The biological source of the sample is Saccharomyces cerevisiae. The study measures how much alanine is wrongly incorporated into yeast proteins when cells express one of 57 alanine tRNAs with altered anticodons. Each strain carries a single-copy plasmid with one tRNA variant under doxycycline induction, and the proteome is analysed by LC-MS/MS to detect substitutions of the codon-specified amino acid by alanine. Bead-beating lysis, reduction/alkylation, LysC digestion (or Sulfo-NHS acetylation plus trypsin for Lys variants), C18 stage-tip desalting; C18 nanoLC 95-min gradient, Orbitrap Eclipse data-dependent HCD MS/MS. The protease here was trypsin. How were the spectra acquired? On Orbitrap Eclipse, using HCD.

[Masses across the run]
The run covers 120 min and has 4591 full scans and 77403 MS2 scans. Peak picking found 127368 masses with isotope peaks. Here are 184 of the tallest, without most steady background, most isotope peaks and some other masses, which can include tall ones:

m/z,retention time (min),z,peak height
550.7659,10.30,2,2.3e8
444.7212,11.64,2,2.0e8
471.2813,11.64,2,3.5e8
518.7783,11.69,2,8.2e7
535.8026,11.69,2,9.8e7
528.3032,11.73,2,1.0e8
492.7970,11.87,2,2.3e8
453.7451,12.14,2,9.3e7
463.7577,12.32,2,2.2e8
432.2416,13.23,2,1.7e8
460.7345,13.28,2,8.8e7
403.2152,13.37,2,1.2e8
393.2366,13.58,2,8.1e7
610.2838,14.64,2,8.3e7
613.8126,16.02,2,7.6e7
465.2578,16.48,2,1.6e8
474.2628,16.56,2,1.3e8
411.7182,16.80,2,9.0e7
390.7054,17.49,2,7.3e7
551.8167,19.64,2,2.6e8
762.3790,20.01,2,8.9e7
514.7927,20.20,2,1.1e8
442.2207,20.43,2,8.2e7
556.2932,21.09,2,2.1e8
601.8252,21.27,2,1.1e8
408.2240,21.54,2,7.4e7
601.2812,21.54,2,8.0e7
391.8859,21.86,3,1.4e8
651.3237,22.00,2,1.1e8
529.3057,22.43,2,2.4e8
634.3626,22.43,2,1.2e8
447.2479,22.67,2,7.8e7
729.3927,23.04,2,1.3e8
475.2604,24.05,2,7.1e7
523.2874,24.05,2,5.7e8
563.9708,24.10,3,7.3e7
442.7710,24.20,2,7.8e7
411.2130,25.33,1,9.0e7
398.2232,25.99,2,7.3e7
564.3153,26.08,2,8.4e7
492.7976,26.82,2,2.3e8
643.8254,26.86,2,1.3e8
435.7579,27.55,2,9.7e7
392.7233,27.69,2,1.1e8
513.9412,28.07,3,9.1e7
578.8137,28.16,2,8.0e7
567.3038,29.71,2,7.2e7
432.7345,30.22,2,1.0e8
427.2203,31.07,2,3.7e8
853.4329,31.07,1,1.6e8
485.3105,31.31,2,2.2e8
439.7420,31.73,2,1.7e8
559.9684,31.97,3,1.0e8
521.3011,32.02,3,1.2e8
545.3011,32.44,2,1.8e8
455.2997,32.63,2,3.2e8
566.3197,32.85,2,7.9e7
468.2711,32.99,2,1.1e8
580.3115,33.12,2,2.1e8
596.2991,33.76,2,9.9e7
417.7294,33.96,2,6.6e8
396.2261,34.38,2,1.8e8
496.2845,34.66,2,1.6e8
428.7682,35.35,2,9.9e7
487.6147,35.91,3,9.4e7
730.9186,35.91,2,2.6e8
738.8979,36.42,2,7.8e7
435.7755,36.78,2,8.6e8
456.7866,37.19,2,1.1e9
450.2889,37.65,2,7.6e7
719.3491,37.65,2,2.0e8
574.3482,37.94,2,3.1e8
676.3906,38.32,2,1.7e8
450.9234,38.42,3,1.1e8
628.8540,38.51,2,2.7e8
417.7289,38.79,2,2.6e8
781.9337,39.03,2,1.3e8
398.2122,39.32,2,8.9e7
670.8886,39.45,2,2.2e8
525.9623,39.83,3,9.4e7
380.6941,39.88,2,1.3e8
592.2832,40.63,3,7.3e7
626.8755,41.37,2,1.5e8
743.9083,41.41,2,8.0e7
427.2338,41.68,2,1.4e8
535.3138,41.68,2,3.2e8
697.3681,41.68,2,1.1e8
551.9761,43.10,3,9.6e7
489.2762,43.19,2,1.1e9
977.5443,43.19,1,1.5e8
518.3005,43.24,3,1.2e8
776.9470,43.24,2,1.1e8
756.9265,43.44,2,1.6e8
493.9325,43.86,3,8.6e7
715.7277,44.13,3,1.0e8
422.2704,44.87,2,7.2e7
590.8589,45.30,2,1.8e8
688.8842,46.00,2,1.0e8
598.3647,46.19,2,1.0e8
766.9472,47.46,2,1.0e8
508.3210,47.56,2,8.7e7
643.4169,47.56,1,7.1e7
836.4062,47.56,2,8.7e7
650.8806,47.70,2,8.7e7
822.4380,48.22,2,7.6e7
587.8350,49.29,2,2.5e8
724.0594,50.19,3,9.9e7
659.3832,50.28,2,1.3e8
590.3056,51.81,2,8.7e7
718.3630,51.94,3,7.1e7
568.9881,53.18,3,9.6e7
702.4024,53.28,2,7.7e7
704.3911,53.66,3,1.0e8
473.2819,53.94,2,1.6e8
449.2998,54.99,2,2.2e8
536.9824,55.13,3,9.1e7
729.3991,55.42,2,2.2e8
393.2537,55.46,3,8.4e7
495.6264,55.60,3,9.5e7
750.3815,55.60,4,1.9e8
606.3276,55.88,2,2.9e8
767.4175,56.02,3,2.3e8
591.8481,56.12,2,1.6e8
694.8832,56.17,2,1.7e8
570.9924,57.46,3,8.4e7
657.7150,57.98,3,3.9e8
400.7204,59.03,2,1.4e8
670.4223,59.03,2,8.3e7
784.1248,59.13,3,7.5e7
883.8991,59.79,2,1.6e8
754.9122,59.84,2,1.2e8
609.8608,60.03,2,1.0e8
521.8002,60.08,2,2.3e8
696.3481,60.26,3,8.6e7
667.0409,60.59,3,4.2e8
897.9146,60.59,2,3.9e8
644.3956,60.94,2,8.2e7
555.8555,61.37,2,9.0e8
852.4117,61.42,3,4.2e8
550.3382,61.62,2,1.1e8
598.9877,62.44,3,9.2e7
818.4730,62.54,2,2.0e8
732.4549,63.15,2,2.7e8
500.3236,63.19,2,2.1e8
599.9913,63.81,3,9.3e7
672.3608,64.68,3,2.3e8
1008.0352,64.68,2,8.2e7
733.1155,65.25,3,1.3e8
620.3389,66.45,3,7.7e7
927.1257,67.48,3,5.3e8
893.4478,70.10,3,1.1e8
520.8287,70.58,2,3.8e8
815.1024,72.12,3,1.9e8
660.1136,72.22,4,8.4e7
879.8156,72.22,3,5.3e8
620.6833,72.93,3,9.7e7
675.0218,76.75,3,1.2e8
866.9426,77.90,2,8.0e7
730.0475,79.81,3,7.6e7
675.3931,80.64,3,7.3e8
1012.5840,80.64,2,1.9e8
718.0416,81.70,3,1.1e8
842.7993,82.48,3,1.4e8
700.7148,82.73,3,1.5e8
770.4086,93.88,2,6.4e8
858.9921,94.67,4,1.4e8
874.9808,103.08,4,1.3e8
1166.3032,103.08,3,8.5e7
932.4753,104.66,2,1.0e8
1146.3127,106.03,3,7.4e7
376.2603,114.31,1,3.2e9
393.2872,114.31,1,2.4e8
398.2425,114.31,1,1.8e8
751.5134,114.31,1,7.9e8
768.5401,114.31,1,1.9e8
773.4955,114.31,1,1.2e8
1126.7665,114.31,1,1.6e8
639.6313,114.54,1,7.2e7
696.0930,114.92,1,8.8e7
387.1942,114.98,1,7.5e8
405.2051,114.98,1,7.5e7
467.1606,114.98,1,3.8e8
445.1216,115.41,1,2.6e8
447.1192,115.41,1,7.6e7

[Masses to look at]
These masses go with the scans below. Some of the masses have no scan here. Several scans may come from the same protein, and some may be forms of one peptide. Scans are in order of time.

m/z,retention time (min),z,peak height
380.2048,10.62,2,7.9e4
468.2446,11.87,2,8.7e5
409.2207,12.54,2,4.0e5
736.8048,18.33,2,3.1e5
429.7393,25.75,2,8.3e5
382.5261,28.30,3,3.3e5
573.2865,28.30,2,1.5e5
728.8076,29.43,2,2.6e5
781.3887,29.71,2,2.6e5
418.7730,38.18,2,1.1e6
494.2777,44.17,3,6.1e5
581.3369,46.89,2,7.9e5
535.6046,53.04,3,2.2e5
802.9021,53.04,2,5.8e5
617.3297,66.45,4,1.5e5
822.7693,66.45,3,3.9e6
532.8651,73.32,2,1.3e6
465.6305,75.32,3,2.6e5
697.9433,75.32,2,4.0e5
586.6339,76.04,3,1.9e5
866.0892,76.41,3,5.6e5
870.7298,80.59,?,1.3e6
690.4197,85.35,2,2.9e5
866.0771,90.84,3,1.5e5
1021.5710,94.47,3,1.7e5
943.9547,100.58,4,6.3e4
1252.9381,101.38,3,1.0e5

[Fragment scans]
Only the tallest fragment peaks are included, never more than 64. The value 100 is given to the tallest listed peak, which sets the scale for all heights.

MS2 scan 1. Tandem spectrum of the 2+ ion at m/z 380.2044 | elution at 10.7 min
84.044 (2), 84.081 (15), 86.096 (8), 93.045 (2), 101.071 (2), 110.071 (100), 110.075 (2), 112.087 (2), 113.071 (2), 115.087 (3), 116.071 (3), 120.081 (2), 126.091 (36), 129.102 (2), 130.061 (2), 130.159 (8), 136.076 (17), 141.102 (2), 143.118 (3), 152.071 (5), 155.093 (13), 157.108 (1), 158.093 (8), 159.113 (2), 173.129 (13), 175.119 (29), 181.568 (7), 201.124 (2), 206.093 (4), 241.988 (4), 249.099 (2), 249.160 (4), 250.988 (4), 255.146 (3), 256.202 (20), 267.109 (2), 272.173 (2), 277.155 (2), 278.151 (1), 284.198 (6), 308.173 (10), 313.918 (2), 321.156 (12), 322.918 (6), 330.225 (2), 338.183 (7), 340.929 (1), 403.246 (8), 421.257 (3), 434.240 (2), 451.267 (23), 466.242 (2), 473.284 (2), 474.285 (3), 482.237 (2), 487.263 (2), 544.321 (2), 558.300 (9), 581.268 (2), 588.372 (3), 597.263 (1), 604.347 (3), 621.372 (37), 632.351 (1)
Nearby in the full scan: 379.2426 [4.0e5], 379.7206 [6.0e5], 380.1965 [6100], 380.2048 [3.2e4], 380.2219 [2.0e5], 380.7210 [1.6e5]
Call: unidentified

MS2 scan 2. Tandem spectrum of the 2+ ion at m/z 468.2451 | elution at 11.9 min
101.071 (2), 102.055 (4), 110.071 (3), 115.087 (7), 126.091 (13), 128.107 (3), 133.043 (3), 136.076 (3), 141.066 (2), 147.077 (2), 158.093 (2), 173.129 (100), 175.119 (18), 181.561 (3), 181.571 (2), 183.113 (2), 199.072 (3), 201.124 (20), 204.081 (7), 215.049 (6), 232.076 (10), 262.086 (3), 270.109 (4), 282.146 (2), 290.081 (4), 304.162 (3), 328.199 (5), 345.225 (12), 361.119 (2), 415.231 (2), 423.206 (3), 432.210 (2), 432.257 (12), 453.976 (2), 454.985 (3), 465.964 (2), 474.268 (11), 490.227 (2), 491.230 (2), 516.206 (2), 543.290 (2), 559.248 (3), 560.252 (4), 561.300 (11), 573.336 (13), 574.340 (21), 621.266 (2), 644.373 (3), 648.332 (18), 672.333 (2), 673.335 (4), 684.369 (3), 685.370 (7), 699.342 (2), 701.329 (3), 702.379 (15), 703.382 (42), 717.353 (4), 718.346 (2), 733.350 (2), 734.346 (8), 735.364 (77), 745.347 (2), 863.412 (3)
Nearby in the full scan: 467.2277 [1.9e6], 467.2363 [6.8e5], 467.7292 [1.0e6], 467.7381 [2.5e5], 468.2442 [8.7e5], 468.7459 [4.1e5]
Call: SLSSESK(ac)R - 99%
Identified fragments:
173.129  a2
735.364  y6
201.124  b2
648.332  y5
175.119  y1
126.091  immonium K(ac)-17
432.257  y3
345.225  y2
561.300  y4
328.199  y2-17
717.353  y6-18
102.055  immonium E
183.113  b2-18
158.093  y1-17
543.290  y4-18
415.231  y3-17

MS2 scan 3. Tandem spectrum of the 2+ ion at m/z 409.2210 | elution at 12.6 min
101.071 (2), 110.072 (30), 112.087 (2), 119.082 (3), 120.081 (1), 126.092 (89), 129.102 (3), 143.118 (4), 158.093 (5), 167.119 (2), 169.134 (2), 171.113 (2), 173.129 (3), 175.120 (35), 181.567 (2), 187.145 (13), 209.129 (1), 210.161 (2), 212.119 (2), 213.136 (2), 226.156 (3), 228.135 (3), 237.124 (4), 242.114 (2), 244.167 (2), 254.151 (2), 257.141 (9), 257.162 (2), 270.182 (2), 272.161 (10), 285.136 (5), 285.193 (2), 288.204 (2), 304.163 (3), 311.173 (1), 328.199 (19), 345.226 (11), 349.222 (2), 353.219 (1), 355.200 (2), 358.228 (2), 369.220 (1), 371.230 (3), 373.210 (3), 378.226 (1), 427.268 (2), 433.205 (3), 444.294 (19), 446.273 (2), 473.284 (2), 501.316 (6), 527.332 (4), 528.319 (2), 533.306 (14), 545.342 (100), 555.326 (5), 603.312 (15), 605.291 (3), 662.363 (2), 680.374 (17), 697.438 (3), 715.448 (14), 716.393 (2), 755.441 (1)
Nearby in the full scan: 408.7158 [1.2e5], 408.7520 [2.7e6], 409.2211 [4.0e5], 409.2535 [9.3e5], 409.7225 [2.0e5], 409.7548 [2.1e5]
Call: HFSTAVR - 99%
Identified fragments:
175.120  y1
110.072  immonium H
328.199  y3-17
680.374  y6
533.306  y5
345.226  y3
272.161  int. TAV
257.141  a2
158.093  y1-17
285.136  b2
254.151  int. TAV-18
257.162  y2-17
662.363  y6-18
446.273  y4
112.087  immonium R-17
120.081  immonium F

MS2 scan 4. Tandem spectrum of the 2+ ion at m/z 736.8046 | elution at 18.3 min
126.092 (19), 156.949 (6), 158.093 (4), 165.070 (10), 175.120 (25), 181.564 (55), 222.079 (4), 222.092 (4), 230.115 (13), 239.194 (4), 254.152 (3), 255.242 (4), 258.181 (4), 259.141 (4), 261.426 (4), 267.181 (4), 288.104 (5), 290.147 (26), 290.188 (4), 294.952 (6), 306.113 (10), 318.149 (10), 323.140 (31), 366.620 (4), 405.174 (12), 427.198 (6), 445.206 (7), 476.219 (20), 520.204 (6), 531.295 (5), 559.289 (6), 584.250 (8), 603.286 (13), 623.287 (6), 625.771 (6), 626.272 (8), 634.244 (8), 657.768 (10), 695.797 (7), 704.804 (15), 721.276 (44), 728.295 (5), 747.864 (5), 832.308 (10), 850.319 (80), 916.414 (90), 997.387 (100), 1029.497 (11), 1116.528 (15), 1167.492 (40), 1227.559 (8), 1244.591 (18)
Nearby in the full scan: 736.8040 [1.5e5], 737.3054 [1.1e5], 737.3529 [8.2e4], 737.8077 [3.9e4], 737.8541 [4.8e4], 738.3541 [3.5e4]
Call: TGM(ox)K(ac)FESNDDDR - 99%
Identified fragments:
997.387  y8
850.319  y7
721.276  y6
1167.492  y9
290.147  y2
175.120  y1
476.219  b4
126.092  immonium K(ac)-17
704.804  parent-64^2
405.174  y3
306.113  b3
318.149  int. M(ox)K(ac)
657.768  y10^2
832.308  y7-18
634.244  y5
584.250  y9^2
626.272  y10-64^2 iso1
623.287  b5
559.289  b5-64
625.771  y10-64^2
520.204  y4
728.295  parent-17^2
288.104  b3-18
158.093  y1-17
Further peaks fit a co-eluting peptide: TQQSLPTDAQNDR (2+), giving b2 230.115, b4 445.206, y5 603.286, y8 916.414, y9 1029.497, y10 1116.528, y11 1244.591

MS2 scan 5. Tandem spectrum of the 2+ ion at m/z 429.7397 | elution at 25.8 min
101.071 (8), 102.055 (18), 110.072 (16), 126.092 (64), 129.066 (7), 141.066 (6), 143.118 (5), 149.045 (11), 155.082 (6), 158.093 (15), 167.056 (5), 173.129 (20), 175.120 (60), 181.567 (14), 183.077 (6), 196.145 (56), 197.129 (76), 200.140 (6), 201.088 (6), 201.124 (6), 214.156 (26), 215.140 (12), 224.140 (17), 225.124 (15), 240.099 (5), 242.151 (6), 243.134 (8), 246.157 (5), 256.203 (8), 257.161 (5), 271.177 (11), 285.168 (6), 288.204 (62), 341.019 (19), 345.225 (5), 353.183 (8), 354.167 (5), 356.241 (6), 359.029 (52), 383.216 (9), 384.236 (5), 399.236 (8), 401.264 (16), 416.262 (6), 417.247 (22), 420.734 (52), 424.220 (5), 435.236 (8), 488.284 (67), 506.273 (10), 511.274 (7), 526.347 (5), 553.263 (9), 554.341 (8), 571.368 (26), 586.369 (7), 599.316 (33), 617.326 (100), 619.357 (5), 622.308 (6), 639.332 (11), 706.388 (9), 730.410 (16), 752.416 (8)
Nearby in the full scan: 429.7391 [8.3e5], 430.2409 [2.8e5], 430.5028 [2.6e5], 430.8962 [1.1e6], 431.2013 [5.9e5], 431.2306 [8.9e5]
Call: QLEAELR - 99%
Identified fragments:
617.326  y5
488.284  y4
288.204  y2
175.120  y1
420.734  parent-18^2
599.316  y5-18
214.156  a2
417.247  y3
102.055  immonium E
224.140  b2-18
730.410  y6
225.124  b2-17
158.093  y1-17
215.140  int. LE-28
271.177  y2-17
553.263  b5-18
353.183  b3-18
399.236  y3-18
101.071  a1
243.134  int. LE
201.088  int. EA
242.151  b2
183.077  int. EA-18
354.167  b3-17
424.220  b4-18

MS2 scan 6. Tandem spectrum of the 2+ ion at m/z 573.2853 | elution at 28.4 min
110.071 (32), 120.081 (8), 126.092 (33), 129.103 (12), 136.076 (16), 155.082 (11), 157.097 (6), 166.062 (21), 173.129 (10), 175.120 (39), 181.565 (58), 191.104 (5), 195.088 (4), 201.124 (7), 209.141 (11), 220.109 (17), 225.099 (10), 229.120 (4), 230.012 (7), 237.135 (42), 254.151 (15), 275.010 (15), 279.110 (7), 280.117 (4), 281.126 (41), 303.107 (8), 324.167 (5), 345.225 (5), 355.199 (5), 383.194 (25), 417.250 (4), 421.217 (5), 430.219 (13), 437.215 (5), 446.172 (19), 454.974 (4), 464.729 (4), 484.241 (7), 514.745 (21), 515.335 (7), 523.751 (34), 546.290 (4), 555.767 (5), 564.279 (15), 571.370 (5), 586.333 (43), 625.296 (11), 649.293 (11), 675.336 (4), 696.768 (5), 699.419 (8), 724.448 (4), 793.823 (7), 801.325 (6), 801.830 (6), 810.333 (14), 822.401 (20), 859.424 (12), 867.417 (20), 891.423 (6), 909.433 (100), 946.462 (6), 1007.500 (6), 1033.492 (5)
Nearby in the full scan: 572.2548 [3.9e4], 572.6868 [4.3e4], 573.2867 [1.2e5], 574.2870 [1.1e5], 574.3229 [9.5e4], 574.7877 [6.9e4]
Call: VHSFEELER - 99%
Identified fragments:
909.433  y7
237.135  b2
175.120  y1
523.751  y8^2
110.071  immonium H
514.745  y8-18^2
822.401  y6
564.279  parent-18^2
209.141  a2
120.081  immonium F
891.423  y7-18
324.167  b3
417.250  y3
546.290  y4
675.336  y5

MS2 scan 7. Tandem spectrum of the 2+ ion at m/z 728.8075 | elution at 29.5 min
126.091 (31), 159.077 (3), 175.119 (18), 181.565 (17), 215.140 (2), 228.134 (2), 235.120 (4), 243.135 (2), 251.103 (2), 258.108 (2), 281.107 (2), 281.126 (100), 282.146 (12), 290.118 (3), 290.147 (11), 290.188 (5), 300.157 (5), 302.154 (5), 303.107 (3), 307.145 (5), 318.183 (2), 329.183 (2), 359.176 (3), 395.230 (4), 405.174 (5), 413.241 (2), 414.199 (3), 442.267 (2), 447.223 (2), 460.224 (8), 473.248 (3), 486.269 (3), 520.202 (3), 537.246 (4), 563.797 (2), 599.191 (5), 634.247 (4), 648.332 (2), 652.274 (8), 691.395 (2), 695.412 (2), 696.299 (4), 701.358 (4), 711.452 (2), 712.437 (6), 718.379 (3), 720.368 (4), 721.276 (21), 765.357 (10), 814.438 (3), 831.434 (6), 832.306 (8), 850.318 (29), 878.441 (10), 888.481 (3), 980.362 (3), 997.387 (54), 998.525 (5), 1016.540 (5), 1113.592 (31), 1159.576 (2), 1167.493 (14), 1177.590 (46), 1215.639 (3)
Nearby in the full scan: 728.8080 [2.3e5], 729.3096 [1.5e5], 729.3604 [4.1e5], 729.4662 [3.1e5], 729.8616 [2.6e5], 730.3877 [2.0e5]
Compared with scan 4, the neutral mass is about 15.99 Da lighter. The peaks in common include that scan's y2, y3, y4, y5, y6, y7, y8 and y9. Moved by the same mass: scan 4's b3 to 290.118, b4 to 460.224.
Call: TGMK(ac)FESNDDDR - 99%
Identified fragments:
997.387  y8
126.091  immonium K(ac)-17
850.318  y7
721.276  y6
175.119  y1
1167.493  y9
290.147  y2
460.224  b4
832.306  y7-18
405.174  y3
634.247  y5
159.077  b2
359.176  int. GMK(ac)
520.202  y4
290.118  b3
980.362  y8-17
447.223  int. K(ac)FE

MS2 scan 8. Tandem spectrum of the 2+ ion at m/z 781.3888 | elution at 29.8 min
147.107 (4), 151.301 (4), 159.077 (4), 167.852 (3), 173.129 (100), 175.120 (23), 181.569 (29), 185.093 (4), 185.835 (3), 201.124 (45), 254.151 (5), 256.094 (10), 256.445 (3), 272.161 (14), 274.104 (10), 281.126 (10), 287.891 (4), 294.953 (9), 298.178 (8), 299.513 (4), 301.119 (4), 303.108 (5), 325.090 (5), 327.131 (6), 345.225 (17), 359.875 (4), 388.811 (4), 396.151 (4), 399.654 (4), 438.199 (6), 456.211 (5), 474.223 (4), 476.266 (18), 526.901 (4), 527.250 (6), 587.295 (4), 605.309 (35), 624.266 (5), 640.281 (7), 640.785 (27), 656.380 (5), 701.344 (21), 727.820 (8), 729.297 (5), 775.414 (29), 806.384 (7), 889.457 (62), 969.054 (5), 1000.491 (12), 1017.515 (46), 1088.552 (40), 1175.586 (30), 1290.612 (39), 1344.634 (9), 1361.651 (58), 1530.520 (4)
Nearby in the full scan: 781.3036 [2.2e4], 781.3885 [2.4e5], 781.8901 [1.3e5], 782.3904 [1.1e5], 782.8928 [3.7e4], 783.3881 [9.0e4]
Call: SIADSAQNK(ac)EMK(ac)R - 90%
Identified fragments:
173.129  a2
889.457  y6
1361.651  y11
1017.515  y7
201.124  b2
1088.552  y8
1290.612  y10
605.309  y4
1175.586  y9
775.414  y5
175.120  y1
476.266  y3
345.225  y2
272.161  b3
1000.491  y7-17
256.094  int. ADS-18
274.104  int. ADS
1344.634  y11-17
527.250  b6-18
456.211  b5-18
254.151  b3-18
587.295  y4-18
159.077  int. SA
474.223  b5

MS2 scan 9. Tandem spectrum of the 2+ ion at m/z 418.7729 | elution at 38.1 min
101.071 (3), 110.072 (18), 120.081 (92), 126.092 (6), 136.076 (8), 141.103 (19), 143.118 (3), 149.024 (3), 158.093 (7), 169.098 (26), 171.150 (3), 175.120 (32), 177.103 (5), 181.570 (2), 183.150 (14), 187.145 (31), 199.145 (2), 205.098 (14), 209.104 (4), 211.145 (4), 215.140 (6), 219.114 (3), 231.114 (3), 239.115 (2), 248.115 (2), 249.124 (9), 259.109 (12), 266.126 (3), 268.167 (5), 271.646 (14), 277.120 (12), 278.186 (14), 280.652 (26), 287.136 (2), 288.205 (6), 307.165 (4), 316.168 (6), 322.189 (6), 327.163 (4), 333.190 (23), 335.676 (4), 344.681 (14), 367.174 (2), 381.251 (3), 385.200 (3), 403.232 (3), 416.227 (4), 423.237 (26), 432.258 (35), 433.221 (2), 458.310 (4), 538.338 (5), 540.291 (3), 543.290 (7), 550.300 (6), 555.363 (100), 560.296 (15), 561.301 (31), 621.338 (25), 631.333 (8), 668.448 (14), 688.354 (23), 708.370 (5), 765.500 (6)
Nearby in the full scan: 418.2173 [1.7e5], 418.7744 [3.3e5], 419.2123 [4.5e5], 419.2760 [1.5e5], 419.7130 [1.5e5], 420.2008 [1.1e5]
Call: APIPK(ac)LR - 99%
Identified fragments:
555.363  y4
175.120  y1
169.098  b2
141.103  a2
668.448  y5
278.186  y4^2
158.093  y1-17
288.205  y2
765.500  y6
126.092  immonium K(ac)-17
538.338  y4-17
458.310  y3
381.251  int. IPK(ac)
143.118  immonium K(ac)

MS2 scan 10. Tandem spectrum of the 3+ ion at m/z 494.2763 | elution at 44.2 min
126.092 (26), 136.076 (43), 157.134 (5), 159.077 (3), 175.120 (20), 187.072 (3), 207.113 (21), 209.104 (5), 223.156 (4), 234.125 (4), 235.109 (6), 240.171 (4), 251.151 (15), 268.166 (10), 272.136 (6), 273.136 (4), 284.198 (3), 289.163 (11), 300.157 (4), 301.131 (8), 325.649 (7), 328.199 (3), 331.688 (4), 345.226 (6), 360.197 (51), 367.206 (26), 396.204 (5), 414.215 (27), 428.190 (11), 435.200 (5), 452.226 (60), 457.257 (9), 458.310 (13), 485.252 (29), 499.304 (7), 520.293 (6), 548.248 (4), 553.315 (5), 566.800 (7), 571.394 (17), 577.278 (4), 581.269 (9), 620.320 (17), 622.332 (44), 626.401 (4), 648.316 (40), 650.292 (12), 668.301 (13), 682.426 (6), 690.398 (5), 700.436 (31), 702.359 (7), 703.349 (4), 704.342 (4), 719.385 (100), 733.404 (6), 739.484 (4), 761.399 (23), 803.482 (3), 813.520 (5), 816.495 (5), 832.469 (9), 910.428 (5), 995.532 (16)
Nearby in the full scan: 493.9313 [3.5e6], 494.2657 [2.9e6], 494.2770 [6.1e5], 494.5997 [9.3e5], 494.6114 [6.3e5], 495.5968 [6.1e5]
Call: HASDK(ac)SIEILK(ac)R - 90%
Identified fragments:
700.436  y5
126.092  immonium K(ac)-17
175.120  y1
571.394  y4
458.310  y3
668.301  b6
650.292  b6-18
581.269  b5
325.649  b6-18^2
682.426  y5-18
345.226  y2
813.520  y6
209.104  b2
910.428  b8
328.199  y2-17

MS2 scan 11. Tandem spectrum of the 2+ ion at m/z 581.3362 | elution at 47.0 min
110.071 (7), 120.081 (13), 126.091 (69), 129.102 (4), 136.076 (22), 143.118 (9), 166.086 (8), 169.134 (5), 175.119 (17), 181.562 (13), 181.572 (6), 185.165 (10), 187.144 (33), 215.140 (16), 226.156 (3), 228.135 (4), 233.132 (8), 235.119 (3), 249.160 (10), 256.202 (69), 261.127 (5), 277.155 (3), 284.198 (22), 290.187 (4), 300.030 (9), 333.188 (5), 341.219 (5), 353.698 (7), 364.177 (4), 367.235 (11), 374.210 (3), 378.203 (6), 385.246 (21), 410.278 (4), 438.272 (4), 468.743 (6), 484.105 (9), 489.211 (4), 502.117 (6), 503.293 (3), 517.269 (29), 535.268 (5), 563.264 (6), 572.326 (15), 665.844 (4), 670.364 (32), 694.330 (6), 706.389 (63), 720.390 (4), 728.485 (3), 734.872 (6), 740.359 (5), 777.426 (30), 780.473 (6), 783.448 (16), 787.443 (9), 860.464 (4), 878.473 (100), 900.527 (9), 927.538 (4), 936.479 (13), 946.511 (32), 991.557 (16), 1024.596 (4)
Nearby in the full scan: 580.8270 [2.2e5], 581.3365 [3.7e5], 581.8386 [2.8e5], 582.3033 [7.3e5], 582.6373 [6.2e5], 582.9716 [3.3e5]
Call: K(ac)LTAPYLSAR - 99%
Identified fragments:
878.473  y8
126.091  immonium K(ac)-17
256.202  a2
706.389  y6
187.144  int. LT-28
777.426  y7
284.198  b2
136.076  immonium Y
385.246  b3
175.119  y1
991.557  y9
215.140  int. LT
572.326  parent-18^2
367.235  b3-18
249.160  int. YL-28
143.118  a1
353.698  y6^2
333.188  y3
438.272  b4-18
860.464  y8-18
374.210  int. PYL
277.155  int. YL

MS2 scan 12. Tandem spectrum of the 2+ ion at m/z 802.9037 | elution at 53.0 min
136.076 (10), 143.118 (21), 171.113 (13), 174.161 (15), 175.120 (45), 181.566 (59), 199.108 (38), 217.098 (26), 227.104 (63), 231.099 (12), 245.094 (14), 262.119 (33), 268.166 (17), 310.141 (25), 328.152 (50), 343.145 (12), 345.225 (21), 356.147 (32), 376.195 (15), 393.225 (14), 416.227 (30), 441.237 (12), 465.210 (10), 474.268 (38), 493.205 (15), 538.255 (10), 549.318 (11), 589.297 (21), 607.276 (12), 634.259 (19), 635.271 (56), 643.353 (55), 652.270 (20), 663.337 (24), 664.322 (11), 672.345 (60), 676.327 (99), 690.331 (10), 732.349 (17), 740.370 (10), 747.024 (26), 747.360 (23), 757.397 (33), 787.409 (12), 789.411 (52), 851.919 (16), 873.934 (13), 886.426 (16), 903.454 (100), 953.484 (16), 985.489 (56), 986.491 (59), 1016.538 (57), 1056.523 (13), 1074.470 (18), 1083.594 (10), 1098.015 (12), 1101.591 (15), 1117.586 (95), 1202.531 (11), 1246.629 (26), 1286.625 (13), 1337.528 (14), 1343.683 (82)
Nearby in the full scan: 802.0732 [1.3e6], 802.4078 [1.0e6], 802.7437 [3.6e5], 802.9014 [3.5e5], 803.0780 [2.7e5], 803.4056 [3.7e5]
Call: FNPETLNLSDEK(ac)R - 99%
Identified fragments:
903.454  y7
676.327  y5
1117.586  y9
1343.683  y11
227.104  int. PE
672.345  y11^2
1016.538  y8
789.411  y6
328.152  int. PET
175.120  y1
199.108  int. PE-28
474.268  y3
262.119  b2
1246.629  y10
310.141  int. PET-18
663.337  y11-18^2
589.297  y4
345.225  y2
143.118  immonium K(ac)
886.426  y7-17
245.094  b2-17
231.099  int. ET
441.237  int. PETL

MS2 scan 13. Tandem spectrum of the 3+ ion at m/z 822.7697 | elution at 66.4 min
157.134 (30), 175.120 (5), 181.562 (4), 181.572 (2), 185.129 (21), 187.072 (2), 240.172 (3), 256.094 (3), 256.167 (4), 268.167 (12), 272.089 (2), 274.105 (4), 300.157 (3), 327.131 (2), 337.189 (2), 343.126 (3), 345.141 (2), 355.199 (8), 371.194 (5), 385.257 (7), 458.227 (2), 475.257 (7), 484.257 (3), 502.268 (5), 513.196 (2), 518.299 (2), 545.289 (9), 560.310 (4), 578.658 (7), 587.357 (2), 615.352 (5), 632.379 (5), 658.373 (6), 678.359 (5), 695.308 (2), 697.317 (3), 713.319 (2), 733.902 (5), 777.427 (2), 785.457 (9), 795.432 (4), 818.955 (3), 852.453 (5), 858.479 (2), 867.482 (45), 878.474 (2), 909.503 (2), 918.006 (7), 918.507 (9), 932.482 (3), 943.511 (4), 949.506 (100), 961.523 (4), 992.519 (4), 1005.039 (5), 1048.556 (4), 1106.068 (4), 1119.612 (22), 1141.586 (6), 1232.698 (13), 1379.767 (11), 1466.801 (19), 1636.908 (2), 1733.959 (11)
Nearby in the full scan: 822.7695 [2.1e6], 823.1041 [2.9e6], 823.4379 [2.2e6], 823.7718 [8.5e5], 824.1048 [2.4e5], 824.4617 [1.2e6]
Call: ALADSSSTPK(ac)SFLK(ac)PGHIC(cam)PLR - 90%
Identified fragments:
949.506  y8
867.482  y14^2
157.134  a2
1119.612  y9
185.129  b2
1466.801  y12
1232.698  y10
268.167  int. PK(ac)
1733.959  y14
1379.767  y11
545.289  y4
918.507  y15^2 iso1
785.457  int. PK(ac)SFLK(ac)
355.199  int. PK(ac)S
475.257  y8^2
385.257  y3
918.006  y15^2
658.373  y5
1141.586  y20^2
615.352  int. PK(ac)SFL
733.902  y12^2
502.268  int. PK(ac)SF
371.194  b4
852.453  y7
175.120  y1
1005.039  y17^2
256.167  b3
274.105  int. ADS
1048.556  y18^2
1106.068  y19^2
795.432  y6
560.310  y9^2
300.157  int. LAD
818.955  y13^2
240.172  int. PK(ac)-28
256.094  int. ADS-18
484.257  int. IC(cam)PL
932.482  y8-17
518.299  int. K(ac)SFL
1636.908  y13
858.479  y14-18^2
187.072  int. AD
337.189  int. PK(ac)S-18
458.227  b5

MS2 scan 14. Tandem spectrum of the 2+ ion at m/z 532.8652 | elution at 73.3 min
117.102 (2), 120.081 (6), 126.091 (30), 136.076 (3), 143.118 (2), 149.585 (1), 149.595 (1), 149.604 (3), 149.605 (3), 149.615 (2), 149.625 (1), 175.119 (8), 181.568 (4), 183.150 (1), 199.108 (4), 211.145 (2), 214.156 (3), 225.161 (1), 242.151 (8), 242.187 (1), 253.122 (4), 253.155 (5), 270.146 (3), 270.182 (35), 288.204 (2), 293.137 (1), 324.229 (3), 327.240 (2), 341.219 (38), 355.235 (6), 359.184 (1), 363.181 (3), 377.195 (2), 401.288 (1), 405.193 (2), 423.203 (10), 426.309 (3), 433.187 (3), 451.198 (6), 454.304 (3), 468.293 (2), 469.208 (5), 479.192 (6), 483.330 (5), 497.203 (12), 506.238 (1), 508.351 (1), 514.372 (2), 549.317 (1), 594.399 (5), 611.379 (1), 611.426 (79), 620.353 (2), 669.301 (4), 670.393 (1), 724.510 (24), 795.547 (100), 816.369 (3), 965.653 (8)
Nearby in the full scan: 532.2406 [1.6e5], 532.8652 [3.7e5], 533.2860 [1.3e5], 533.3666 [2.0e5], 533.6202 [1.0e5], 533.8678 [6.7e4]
Call: VK(ac)AIPLLLR - 99%
Identified fragments:
795.547  y7
611.426  y5
341.219  b3
270.182  b2
126.091  immonium K(ac)-17
724.510  y6
242.151  int. K(ac)A
965.653  y8
175.119  y1
355.235  int. K(ac)AI
253.155  b2-17
483.330  y8^2
594.399  y5-17
214.156  int. K(ac)A-28
426.309  a4
324.229  int. IPL
454.304  b4
288.204  y2
143.118  immonium K(ac)
514.372  y4
211.145  int. IP
242.187  a2
183.150  int. IP-28
401.288  y3

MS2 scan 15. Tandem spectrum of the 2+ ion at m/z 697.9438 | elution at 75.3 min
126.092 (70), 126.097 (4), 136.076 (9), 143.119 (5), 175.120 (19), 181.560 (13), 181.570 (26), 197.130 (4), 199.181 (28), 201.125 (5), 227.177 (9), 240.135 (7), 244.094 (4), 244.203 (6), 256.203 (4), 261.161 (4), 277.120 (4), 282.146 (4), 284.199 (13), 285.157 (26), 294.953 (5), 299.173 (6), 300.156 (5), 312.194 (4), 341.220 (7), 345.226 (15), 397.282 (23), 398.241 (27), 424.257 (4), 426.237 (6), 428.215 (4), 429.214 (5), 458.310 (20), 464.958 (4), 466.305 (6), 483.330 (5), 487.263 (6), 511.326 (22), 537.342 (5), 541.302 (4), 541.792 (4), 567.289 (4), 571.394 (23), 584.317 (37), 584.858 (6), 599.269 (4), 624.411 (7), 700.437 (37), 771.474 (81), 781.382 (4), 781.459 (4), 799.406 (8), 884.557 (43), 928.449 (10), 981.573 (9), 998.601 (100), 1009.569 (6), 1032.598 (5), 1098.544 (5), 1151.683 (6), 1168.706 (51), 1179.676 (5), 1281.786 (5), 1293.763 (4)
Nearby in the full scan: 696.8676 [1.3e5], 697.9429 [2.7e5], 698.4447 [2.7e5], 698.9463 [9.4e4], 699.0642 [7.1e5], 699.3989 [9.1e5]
Call: ILK(ac)NLAEIIK(ac)R - 90%
Identified fragments:
998.601  y8
771.474  y6
126.092  immonium K(ac)-17
1168.706  y9
884.557  y7
700.437  y5
199.181  a2
398.241  int. LK(ac)N
285.157  int. K(ac)N
571.394  y4
397.282  b3
511.326  b4
458.310  y3
175.120  y1
345.226  y2
284.199  int. LK(ac)
227.177  b2
981.573  y8-17
624.411  b5
299.173  int. NLA
1151.683  y9-17
584.858  y9^2
1281.786  y10
143.119  immonium K(ac)
483.330  a4
428.215  int. NLAE
256.203  int. LK(ac)-28

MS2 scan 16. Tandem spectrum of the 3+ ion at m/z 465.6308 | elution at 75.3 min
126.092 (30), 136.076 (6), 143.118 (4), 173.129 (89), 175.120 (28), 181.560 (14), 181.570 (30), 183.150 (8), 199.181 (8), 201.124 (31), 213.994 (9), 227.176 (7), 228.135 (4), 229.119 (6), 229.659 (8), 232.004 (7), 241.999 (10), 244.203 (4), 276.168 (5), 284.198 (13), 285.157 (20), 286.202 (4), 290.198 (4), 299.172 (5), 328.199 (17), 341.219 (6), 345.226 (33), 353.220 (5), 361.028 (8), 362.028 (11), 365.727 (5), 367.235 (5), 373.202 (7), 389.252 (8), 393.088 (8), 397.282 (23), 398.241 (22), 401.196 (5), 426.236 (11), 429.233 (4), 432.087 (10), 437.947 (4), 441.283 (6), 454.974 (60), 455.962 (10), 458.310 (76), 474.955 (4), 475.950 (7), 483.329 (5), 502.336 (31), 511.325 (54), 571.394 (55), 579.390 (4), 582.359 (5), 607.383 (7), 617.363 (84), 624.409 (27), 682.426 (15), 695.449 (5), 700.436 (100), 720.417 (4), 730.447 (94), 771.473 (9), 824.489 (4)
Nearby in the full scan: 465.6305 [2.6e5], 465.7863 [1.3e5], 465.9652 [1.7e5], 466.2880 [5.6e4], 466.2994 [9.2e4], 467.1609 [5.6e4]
Same neutral mass as scan 15, in a different charge state and at about the same time. The peaks in common include that scan's b4, b5, y1, y2, y3, y4, y5 and y6.
Call: ILK(ac)NLAEIIK(ac)R - 90%
Identified fragments:
700.436  y5
458.310  y3
571.394  y4
511.325  b4
345.226  y2
126.092  immonium K(ac)-17
175.120  y1
624.409  b5
397.282  b3
398.241  int. LK(ac)N
285.157  int. K(ac)N
328.199  y2-17
682.426  y5-18
284.198  int. LK(ac)
771.473  y6
199.181  a2
229.659  y3^2
227.176  b2
607.383  b5-17
441.283  y3-17
299.172  int. NLA
483.329  a4
695.449  b6
228.135  int. NL
286.202  y4^2
143.118  immonium K(ac)
824.489  b7

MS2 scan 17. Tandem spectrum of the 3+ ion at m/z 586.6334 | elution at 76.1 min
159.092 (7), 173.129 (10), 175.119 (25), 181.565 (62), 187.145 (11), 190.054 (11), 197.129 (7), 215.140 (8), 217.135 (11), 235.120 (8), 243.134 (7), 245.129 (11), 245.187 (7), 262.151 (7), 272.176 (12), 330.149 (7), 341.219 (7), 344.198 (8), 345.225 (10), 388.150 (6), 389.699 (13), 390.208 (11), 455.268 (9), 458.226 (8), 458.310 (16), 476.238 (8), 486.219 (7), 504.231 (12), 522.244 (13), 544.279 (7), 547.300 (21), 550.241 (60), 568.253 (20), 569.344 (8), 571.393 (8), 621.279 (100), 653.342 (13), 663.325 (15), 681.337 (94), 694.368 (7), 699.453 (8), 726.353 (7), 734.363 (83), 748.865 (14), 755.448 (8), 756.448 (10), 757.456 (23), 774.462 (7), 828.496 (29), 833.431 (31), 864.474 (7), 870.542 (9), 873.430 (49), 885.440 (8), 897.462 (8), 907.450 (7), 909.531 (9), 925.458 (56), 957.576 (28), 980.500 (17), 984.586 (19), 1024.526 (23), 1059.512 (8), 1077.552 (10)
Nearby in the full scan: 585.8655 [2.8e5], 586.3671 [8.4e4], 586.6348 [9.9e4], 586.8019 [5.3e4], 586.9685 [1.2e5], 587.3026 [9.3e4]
Call: HPDFALPFVLAC(cam)QSR - 99%
Identified fragments:
621.279  y5
681.337  b6
734.363  y6
550.241  y4
925.458  b8
833.431  y7
175.119  y1
1024.526  b9
568.253  b5
980.500  y8
663.325  b6-18
748.865  b13^2
653.342  a6
389.699  b7^2
245.129  int. PF
217.135  int. PF-28
390.208  y3
1077.552  y9
235.120  b2
897.462  a8
344.198  int. PFV
907.450  b8-18
544.279  int. PDFAL
262.151  y2

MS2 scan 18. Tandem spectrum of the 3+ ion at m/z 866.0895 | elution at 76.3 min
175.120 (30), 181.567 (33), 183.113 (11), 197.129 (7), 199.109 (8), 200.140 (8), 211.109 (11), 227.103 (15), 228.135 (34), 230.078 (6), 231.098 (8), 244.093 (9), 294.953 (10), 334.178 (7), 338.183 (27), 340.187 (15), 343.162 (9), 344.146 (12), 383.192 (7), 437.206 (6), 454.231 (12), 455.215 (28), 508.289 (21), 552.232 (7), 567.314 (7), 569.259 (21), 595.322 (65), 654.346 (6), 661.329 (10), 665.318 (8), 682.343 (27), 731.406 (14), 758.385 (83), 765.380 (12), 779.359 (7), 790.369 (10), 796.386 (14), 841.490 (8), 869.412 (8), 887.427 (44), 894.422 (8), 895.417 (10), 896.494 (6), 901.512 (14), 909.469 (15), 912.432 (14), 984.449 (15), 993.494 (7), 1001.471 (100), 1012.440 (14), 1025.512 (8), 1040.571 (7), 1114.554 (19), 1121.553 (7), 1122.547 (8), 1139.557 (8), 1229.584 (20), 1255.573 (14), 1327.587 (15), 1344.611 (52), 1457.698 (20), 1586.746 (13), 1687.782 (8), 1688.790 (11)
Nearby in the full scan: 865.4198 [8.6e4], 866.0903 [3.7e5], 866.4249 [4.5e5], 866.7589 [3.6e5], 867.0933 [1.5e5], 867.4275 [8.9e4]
Call: INPELDNLTEIDDLNEYSK(ac)YR - 99%
Identified fragments:
1001.471  y7
758.385  y5
595.322  y4
1344.611  y10
887.427  y6
228.135  b2
175.120  y1
455.215  int. PELD
682.343  b6
338.183  y2
508.289  y3
569.259  int. PELDN
1457.698  y11
1229.584  y9
1114.554  y8
984.449  y7-17
227.103  int. PE
340.187  int. PEL
1327.587  y10-17
909.469  b8
796.386  b7
1586.746  y12
344.146  int. IDD
454.231  b4
1688.790  y13 iso1
211.109  b2-17
244.093  int. NE
343.162  int. LDN
231.098  int. TE
665.318  b6-17
1687.782  y13
199.109  int. PE-28
1139.557  b10
200.140  a2
1122.547  b10-18 iso1
869.412  y6-18
1121.553  b10-18
334.178  int. K(ac)Y
993.494  b9-17
567.314  b5
779.359  b7-17
654.346  a6
230.078  int. DN
437.206  b4-17

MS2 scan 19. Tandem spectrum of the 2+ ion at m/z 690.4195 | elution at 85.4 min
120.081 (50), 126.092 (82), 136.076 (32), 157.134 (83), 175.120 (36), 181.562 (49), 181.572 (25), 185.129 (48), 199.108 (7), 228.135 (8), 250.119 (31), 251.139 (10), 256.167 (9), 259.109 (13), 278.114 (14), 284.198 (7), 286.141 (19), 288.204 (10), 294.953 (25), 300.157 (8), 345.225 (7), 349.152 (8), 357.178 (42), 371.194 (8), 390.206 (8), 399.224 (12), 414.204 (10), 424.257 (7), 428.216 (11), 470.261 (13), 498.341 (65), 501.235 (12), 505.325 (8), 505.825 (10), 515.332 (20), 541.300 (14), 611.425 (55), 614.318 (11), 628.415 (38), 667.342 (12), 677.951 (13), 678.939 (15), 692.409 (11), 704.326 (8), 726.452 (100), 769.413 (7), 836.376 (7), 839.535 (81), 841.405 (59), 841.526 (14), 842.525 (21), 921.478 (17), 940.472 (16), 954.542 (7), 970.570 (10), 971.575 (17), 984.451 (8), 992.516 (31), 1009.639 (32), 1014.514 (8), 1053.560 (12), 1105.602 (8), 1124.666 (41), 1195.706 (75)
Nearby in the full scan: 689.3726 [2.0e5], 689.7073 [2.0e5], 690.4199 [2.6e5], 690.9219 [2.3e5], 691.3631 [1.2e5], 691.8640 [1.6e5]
Call: AIADK(ac)LDLPLLR - 99%
Identified fragments:
726.452  y6
157.134  a2
126.092  immonium K(ac)-17
839.535  y7
1195.706  y10
498.341  y4
611.425  y5
185.129  b2
357.178  int. ADK(ac)
1124.666  y9
175.120  y1
1009.639  y8
286.141  int. DK(ac)
541.300  b5
470.261  int. IADK(ac)
399.224  int. DK(ac)L
505.825  y8^2 iso1
288.204  y2
256.167  b3
505.325  y8^2
371.194  b4
300.157  int. IAD
769.413  b7
284.198  int. K(ac)L

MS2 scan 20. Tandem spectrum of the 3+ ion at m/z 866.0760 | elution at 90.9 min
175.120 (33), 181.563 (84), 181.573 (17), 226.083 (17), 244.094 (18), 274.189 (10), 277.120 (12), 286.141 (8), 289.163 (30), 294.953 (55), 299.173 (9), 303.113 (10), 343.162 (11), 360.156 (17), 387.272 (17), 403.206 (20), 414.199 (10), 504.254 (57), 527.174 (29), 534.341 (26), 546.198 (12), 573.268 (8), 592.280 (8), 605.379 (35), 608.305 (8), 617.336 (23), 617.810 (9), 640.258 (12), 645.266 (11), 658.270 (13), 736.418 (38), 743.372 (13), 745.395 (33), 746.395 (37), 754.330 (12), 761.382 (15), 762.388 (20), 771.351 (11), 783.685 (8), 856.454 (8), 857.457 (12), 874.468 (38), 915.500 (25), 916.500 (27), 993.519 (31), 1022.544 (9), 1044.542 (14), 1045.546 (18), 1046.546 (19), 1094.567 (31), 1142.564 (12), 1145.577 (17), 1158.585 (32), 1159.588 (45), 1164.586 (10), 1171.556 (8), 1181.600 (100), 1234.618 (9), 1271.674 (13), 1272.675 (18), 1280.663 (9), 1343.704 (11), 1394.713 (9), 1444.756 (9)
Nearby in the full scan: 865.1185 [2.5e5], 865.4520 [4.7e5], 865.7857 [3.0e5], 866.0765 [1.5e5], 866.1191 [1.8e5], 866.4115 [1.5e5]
Call: ENEGDLIC(cam)AAENVSTEQMAFLVR - 99%
Identified fragments:
1181.600  y10
736.418  y6
605.379  y5
175.120  y1
993.519  y8
1094.567  y9
527.174  b5-18
534.341  y4
762.388  y13^2
244.094  b2
387.272  y3
226.083  b2-18
658.270  b6
640.258  b6-18
754.330  b7-17
343.162  int. ENV
771.351  b7
414.199  int. AENV
303.113  int. C(cam)AA
274.189  y2
1394.713  y12
1280.663  y11
286.141  int. GDL

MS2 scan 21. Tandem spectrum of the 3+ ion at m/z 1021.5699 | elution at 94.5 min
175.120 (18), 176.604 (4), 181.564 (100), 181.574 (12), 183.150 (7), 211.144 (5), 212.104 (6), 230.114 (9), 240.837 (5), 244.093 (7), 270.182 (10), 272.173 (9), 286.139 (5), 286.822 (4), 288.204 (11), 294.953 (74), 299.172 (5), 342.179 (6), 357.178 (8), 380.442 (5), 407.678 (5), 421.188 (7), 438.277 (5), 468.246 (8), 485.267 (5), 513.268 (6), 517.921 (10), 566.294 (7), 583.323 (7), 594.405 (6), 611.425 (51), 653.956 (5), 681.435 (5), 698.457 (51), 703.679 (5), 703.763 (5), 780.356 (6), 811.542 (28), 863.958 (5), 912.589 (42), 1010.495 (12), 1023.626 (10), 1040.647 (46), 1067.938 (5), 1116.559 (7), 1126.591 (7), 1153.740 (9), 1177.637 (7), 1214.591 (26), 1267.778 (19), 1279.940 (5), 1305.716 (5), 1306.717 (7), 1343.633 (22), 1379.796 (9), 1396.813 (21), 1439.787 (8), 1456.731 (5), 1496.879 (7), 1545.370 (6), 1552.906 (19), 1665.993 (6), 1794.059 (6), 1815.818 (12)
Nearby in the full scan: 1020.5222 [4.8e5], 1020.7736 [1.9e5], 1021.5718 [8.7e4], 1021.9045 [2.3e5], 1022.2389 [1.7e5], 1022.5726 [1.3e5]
Call: GVLDQNSTLGNK(ac)QIGVENLQTLSPLILR - 99%
Identified fragments:
698.457  y6
611.425  y5
1040.647  y9
912.589  y8
811.542  y7
1396.813  y12
1267.778  y11
1552.906  y14
175.120  y1
288.204  y2
270.182  b3
1023.626  y9-17
1379.796  y12-17
230.114  int. QT
1153.740  y10
357.178  int. LDQ
183.150  int. PL-28
244.093  int. DQ
1126.591  b21^2
1665.993  y15
342.179  int. GNK(ac)
513.268  b5
212.104  int. QT-18
1794.059  y16
681.435  y6-17
299.172  int. K(ac)Q
211.144  int. PL
286.139  int. GVE

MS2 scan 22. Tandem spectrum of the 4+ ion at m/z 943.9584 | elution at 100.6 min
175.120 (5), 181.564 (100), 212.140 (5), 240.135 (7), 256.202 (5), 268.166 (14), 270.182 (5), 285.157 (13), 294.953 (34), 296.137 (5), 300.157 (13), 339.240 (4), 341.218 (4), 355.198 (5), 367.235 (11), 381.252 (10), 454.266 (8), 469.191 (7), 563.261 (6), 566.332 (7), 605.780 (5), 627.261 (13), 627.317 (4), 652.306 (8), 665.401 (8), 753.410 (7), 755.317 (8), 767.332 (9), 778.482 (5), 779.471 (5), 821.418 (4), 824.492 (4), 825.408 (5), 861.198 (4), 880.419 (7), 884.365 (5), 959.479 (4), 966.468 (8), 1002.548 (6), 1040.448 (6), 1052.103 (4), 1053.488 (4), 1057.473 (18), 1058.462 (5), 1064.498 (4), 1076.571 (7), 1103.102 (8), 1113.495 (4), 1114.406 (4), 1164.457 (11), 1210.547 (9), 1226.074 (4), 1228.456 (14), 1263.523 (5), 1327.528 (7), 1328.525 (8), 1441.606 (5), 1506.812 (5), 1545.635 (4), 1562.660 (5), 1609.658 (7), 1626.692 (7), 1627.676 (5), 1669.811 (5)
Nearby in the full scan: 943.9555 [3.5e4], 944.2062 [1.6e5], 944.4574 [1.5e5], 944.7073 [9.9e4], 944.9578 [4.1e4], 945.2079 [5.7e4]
Call: GHTEAGVDLC(cam)K(ac)LSGLSPVAVIGELVNDDEQGTM(ox)M(ox)R - 90%
Identified fragments:
268.166  int. PVA
1228.456  y10
627.261  y5
300.157  int. IGE
1164.457  y10-64
367.235  int. PVAV
1210.547  b11
767.332  b8
652.306  b7
755.317  y6
1328.525  y11 iso1
880.419  b9
1327.528  y11
469.191  y3
1626.692  y14
1609.658  y14-17
563.261  y5-64
1040.448  b10
270.182  int. VAV
355.198  int. GLSP
1263.523  y11-64
175.120  y1
296.137  b3
605.780  b11^2
825.408  b16-18^2
884.365  y7
1114.406  y9
341.218  int. AVIG
1053.488  y19^2
959.479  b19-17^2

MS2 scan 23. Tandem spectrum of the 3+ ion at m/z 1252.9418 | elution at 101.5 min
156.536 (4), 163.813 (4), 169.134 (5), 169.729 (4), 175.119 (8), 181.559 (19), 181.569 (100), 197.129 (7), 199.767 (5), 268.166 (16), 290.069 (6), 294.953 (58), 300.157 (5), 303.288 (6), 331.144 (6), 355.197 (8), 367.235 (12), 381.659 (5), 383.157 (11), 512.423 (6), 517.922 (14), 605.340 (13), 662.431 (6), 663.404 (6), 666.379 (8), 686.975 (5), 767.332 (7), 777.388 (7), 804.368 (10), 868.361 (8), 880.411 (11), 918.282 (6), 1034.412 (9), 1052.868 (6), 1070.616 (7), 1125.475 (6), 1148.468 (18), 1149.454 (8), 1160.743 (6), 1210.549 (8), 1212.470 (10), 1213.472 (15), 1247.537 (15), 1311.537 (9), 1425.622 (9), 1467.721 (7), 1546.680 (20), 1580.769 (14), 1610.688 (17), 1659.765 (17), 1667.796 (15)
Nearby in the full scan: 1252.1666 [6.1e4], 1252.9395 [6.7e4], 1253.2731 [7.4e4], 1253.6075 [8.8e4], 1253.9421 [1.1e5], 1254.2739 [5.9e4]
Call: GHTEAGVDLC(cam)K(ac)LSGLSPVAVIGELVNDDEQGTMM(ox)R - 45%; else GHTEAGVDLC(cam)K(ac)LSGLSPVAVIGELVNDDEQGTM(ox)MR - 45%
The doubt is over which residue is modified.
Identified fragments for the leading candidate:
1546.680  y14-64
1148.468  y10-64
1659.765  y15-64
1610.688  y14
1667.796  b16
1247.537  y11-64
1213.472  y10 iso1
1580.769  b15
880.411  b9
804.368  y7-64
1212.470  y10
1311.537  y11
868.361  y7
1210.549  b11
175.119  y1
767.332  b8

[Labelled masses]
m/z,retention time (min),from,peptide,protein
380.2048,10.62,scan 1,unassigned,-
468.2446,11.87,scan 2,SLSSESK(ac)R,MON2
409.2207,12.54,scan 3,HFSTAVR,MON2
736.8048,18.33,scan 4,TGM(ox)K(ac)FESNDDDR,RIB3
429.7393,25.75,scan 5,QLEAELR,MON2
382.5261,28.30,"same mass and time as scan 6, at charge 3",VHSFEELER,MON2
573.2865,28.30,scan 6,VHSFEELER,MON2
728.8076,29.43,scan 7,TGMK(ac)FESNDDDR,RIB3
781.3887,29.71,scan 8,SIADSAQNK(ac)EMK(ac)R,MON2
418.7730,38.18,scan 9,APIPK(ac)LR,MON2
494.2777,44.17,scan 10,HASDK(ac)SIEILK(ac)R,MON2
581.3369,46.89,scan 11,K(ac)LTAPYLSAR,MON2
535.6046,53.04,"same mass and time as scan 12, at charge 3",FNPETLNLSDEK(ac)R,MON2
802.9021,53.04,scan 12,FNPETLNLSDEK(ac)R,MON2
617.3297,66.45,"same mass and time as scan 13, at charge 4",ALADSSSTPK(ac)SFLK(ac)PGHIC(cam)PLR,RIB3
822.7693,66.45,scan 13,ALADSSSTPK(ac)SFLK(ac)PGHIC(cam)PLR,RIB3
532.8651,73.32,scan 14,VK(ac)AIPLLLR,MON2
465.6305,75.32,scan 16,ILK(ac)NLAEIIK(ac)R,MON2
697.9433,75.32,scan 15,ILK(ac)NLAEIIK(ac)R,MON2
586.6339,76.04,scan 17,HPDFALPFVLAC(cam)QSR,MON2
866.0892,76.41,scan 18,INPELDNLTEIDDLNEYSK(ac)YR,MON2
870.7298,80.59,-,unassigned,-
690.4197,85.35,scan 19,AIADK(ac)LDLPLLR,RIB3
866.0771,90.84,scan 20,ENEGDLIC(cam)AAENVSTEQMAFLVR,RIB3
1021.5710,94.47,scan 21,GVLDQNSTLGNK(ac)QIGVENLQTLSPLILR,MON2
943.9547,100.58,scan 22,GHTEAGVDLC(cam)K(ac)LSGLSPVAVIGELVNDDEQGTM(ox)M(ox)R,RIB3
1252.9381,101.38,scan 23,GHTEAGVDLC(cam)K(ac)LSGLSPVAVIGELVNDDEQGTMM(ox)R (site uncertain),RIB3

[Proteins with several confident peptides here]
- Scans 2, 3, 5, 6, 8, 9, 10, 11, 12, 14, 15, 16, 17, 18 and 21: 14 peptides of Protein MON2 (MON2, P48563). These scans cover residues 14-28, 35-70, 269-277, 284-290, 582-594, 984-996, 1345-1355, 1415-1435, 1533-1542, 1560-1566 and 1583-1610 of its 1636 residues.
- Scans 4, 7, 13, 19, 20, 22 and 23: 5 peptides of 3,4-dihydroxy-2-butanone 4-phosphate synthase (RIB3, Q99258). These scans cover residues 27-49, 62-85, 115-136 and 147-181 of its 208 residues.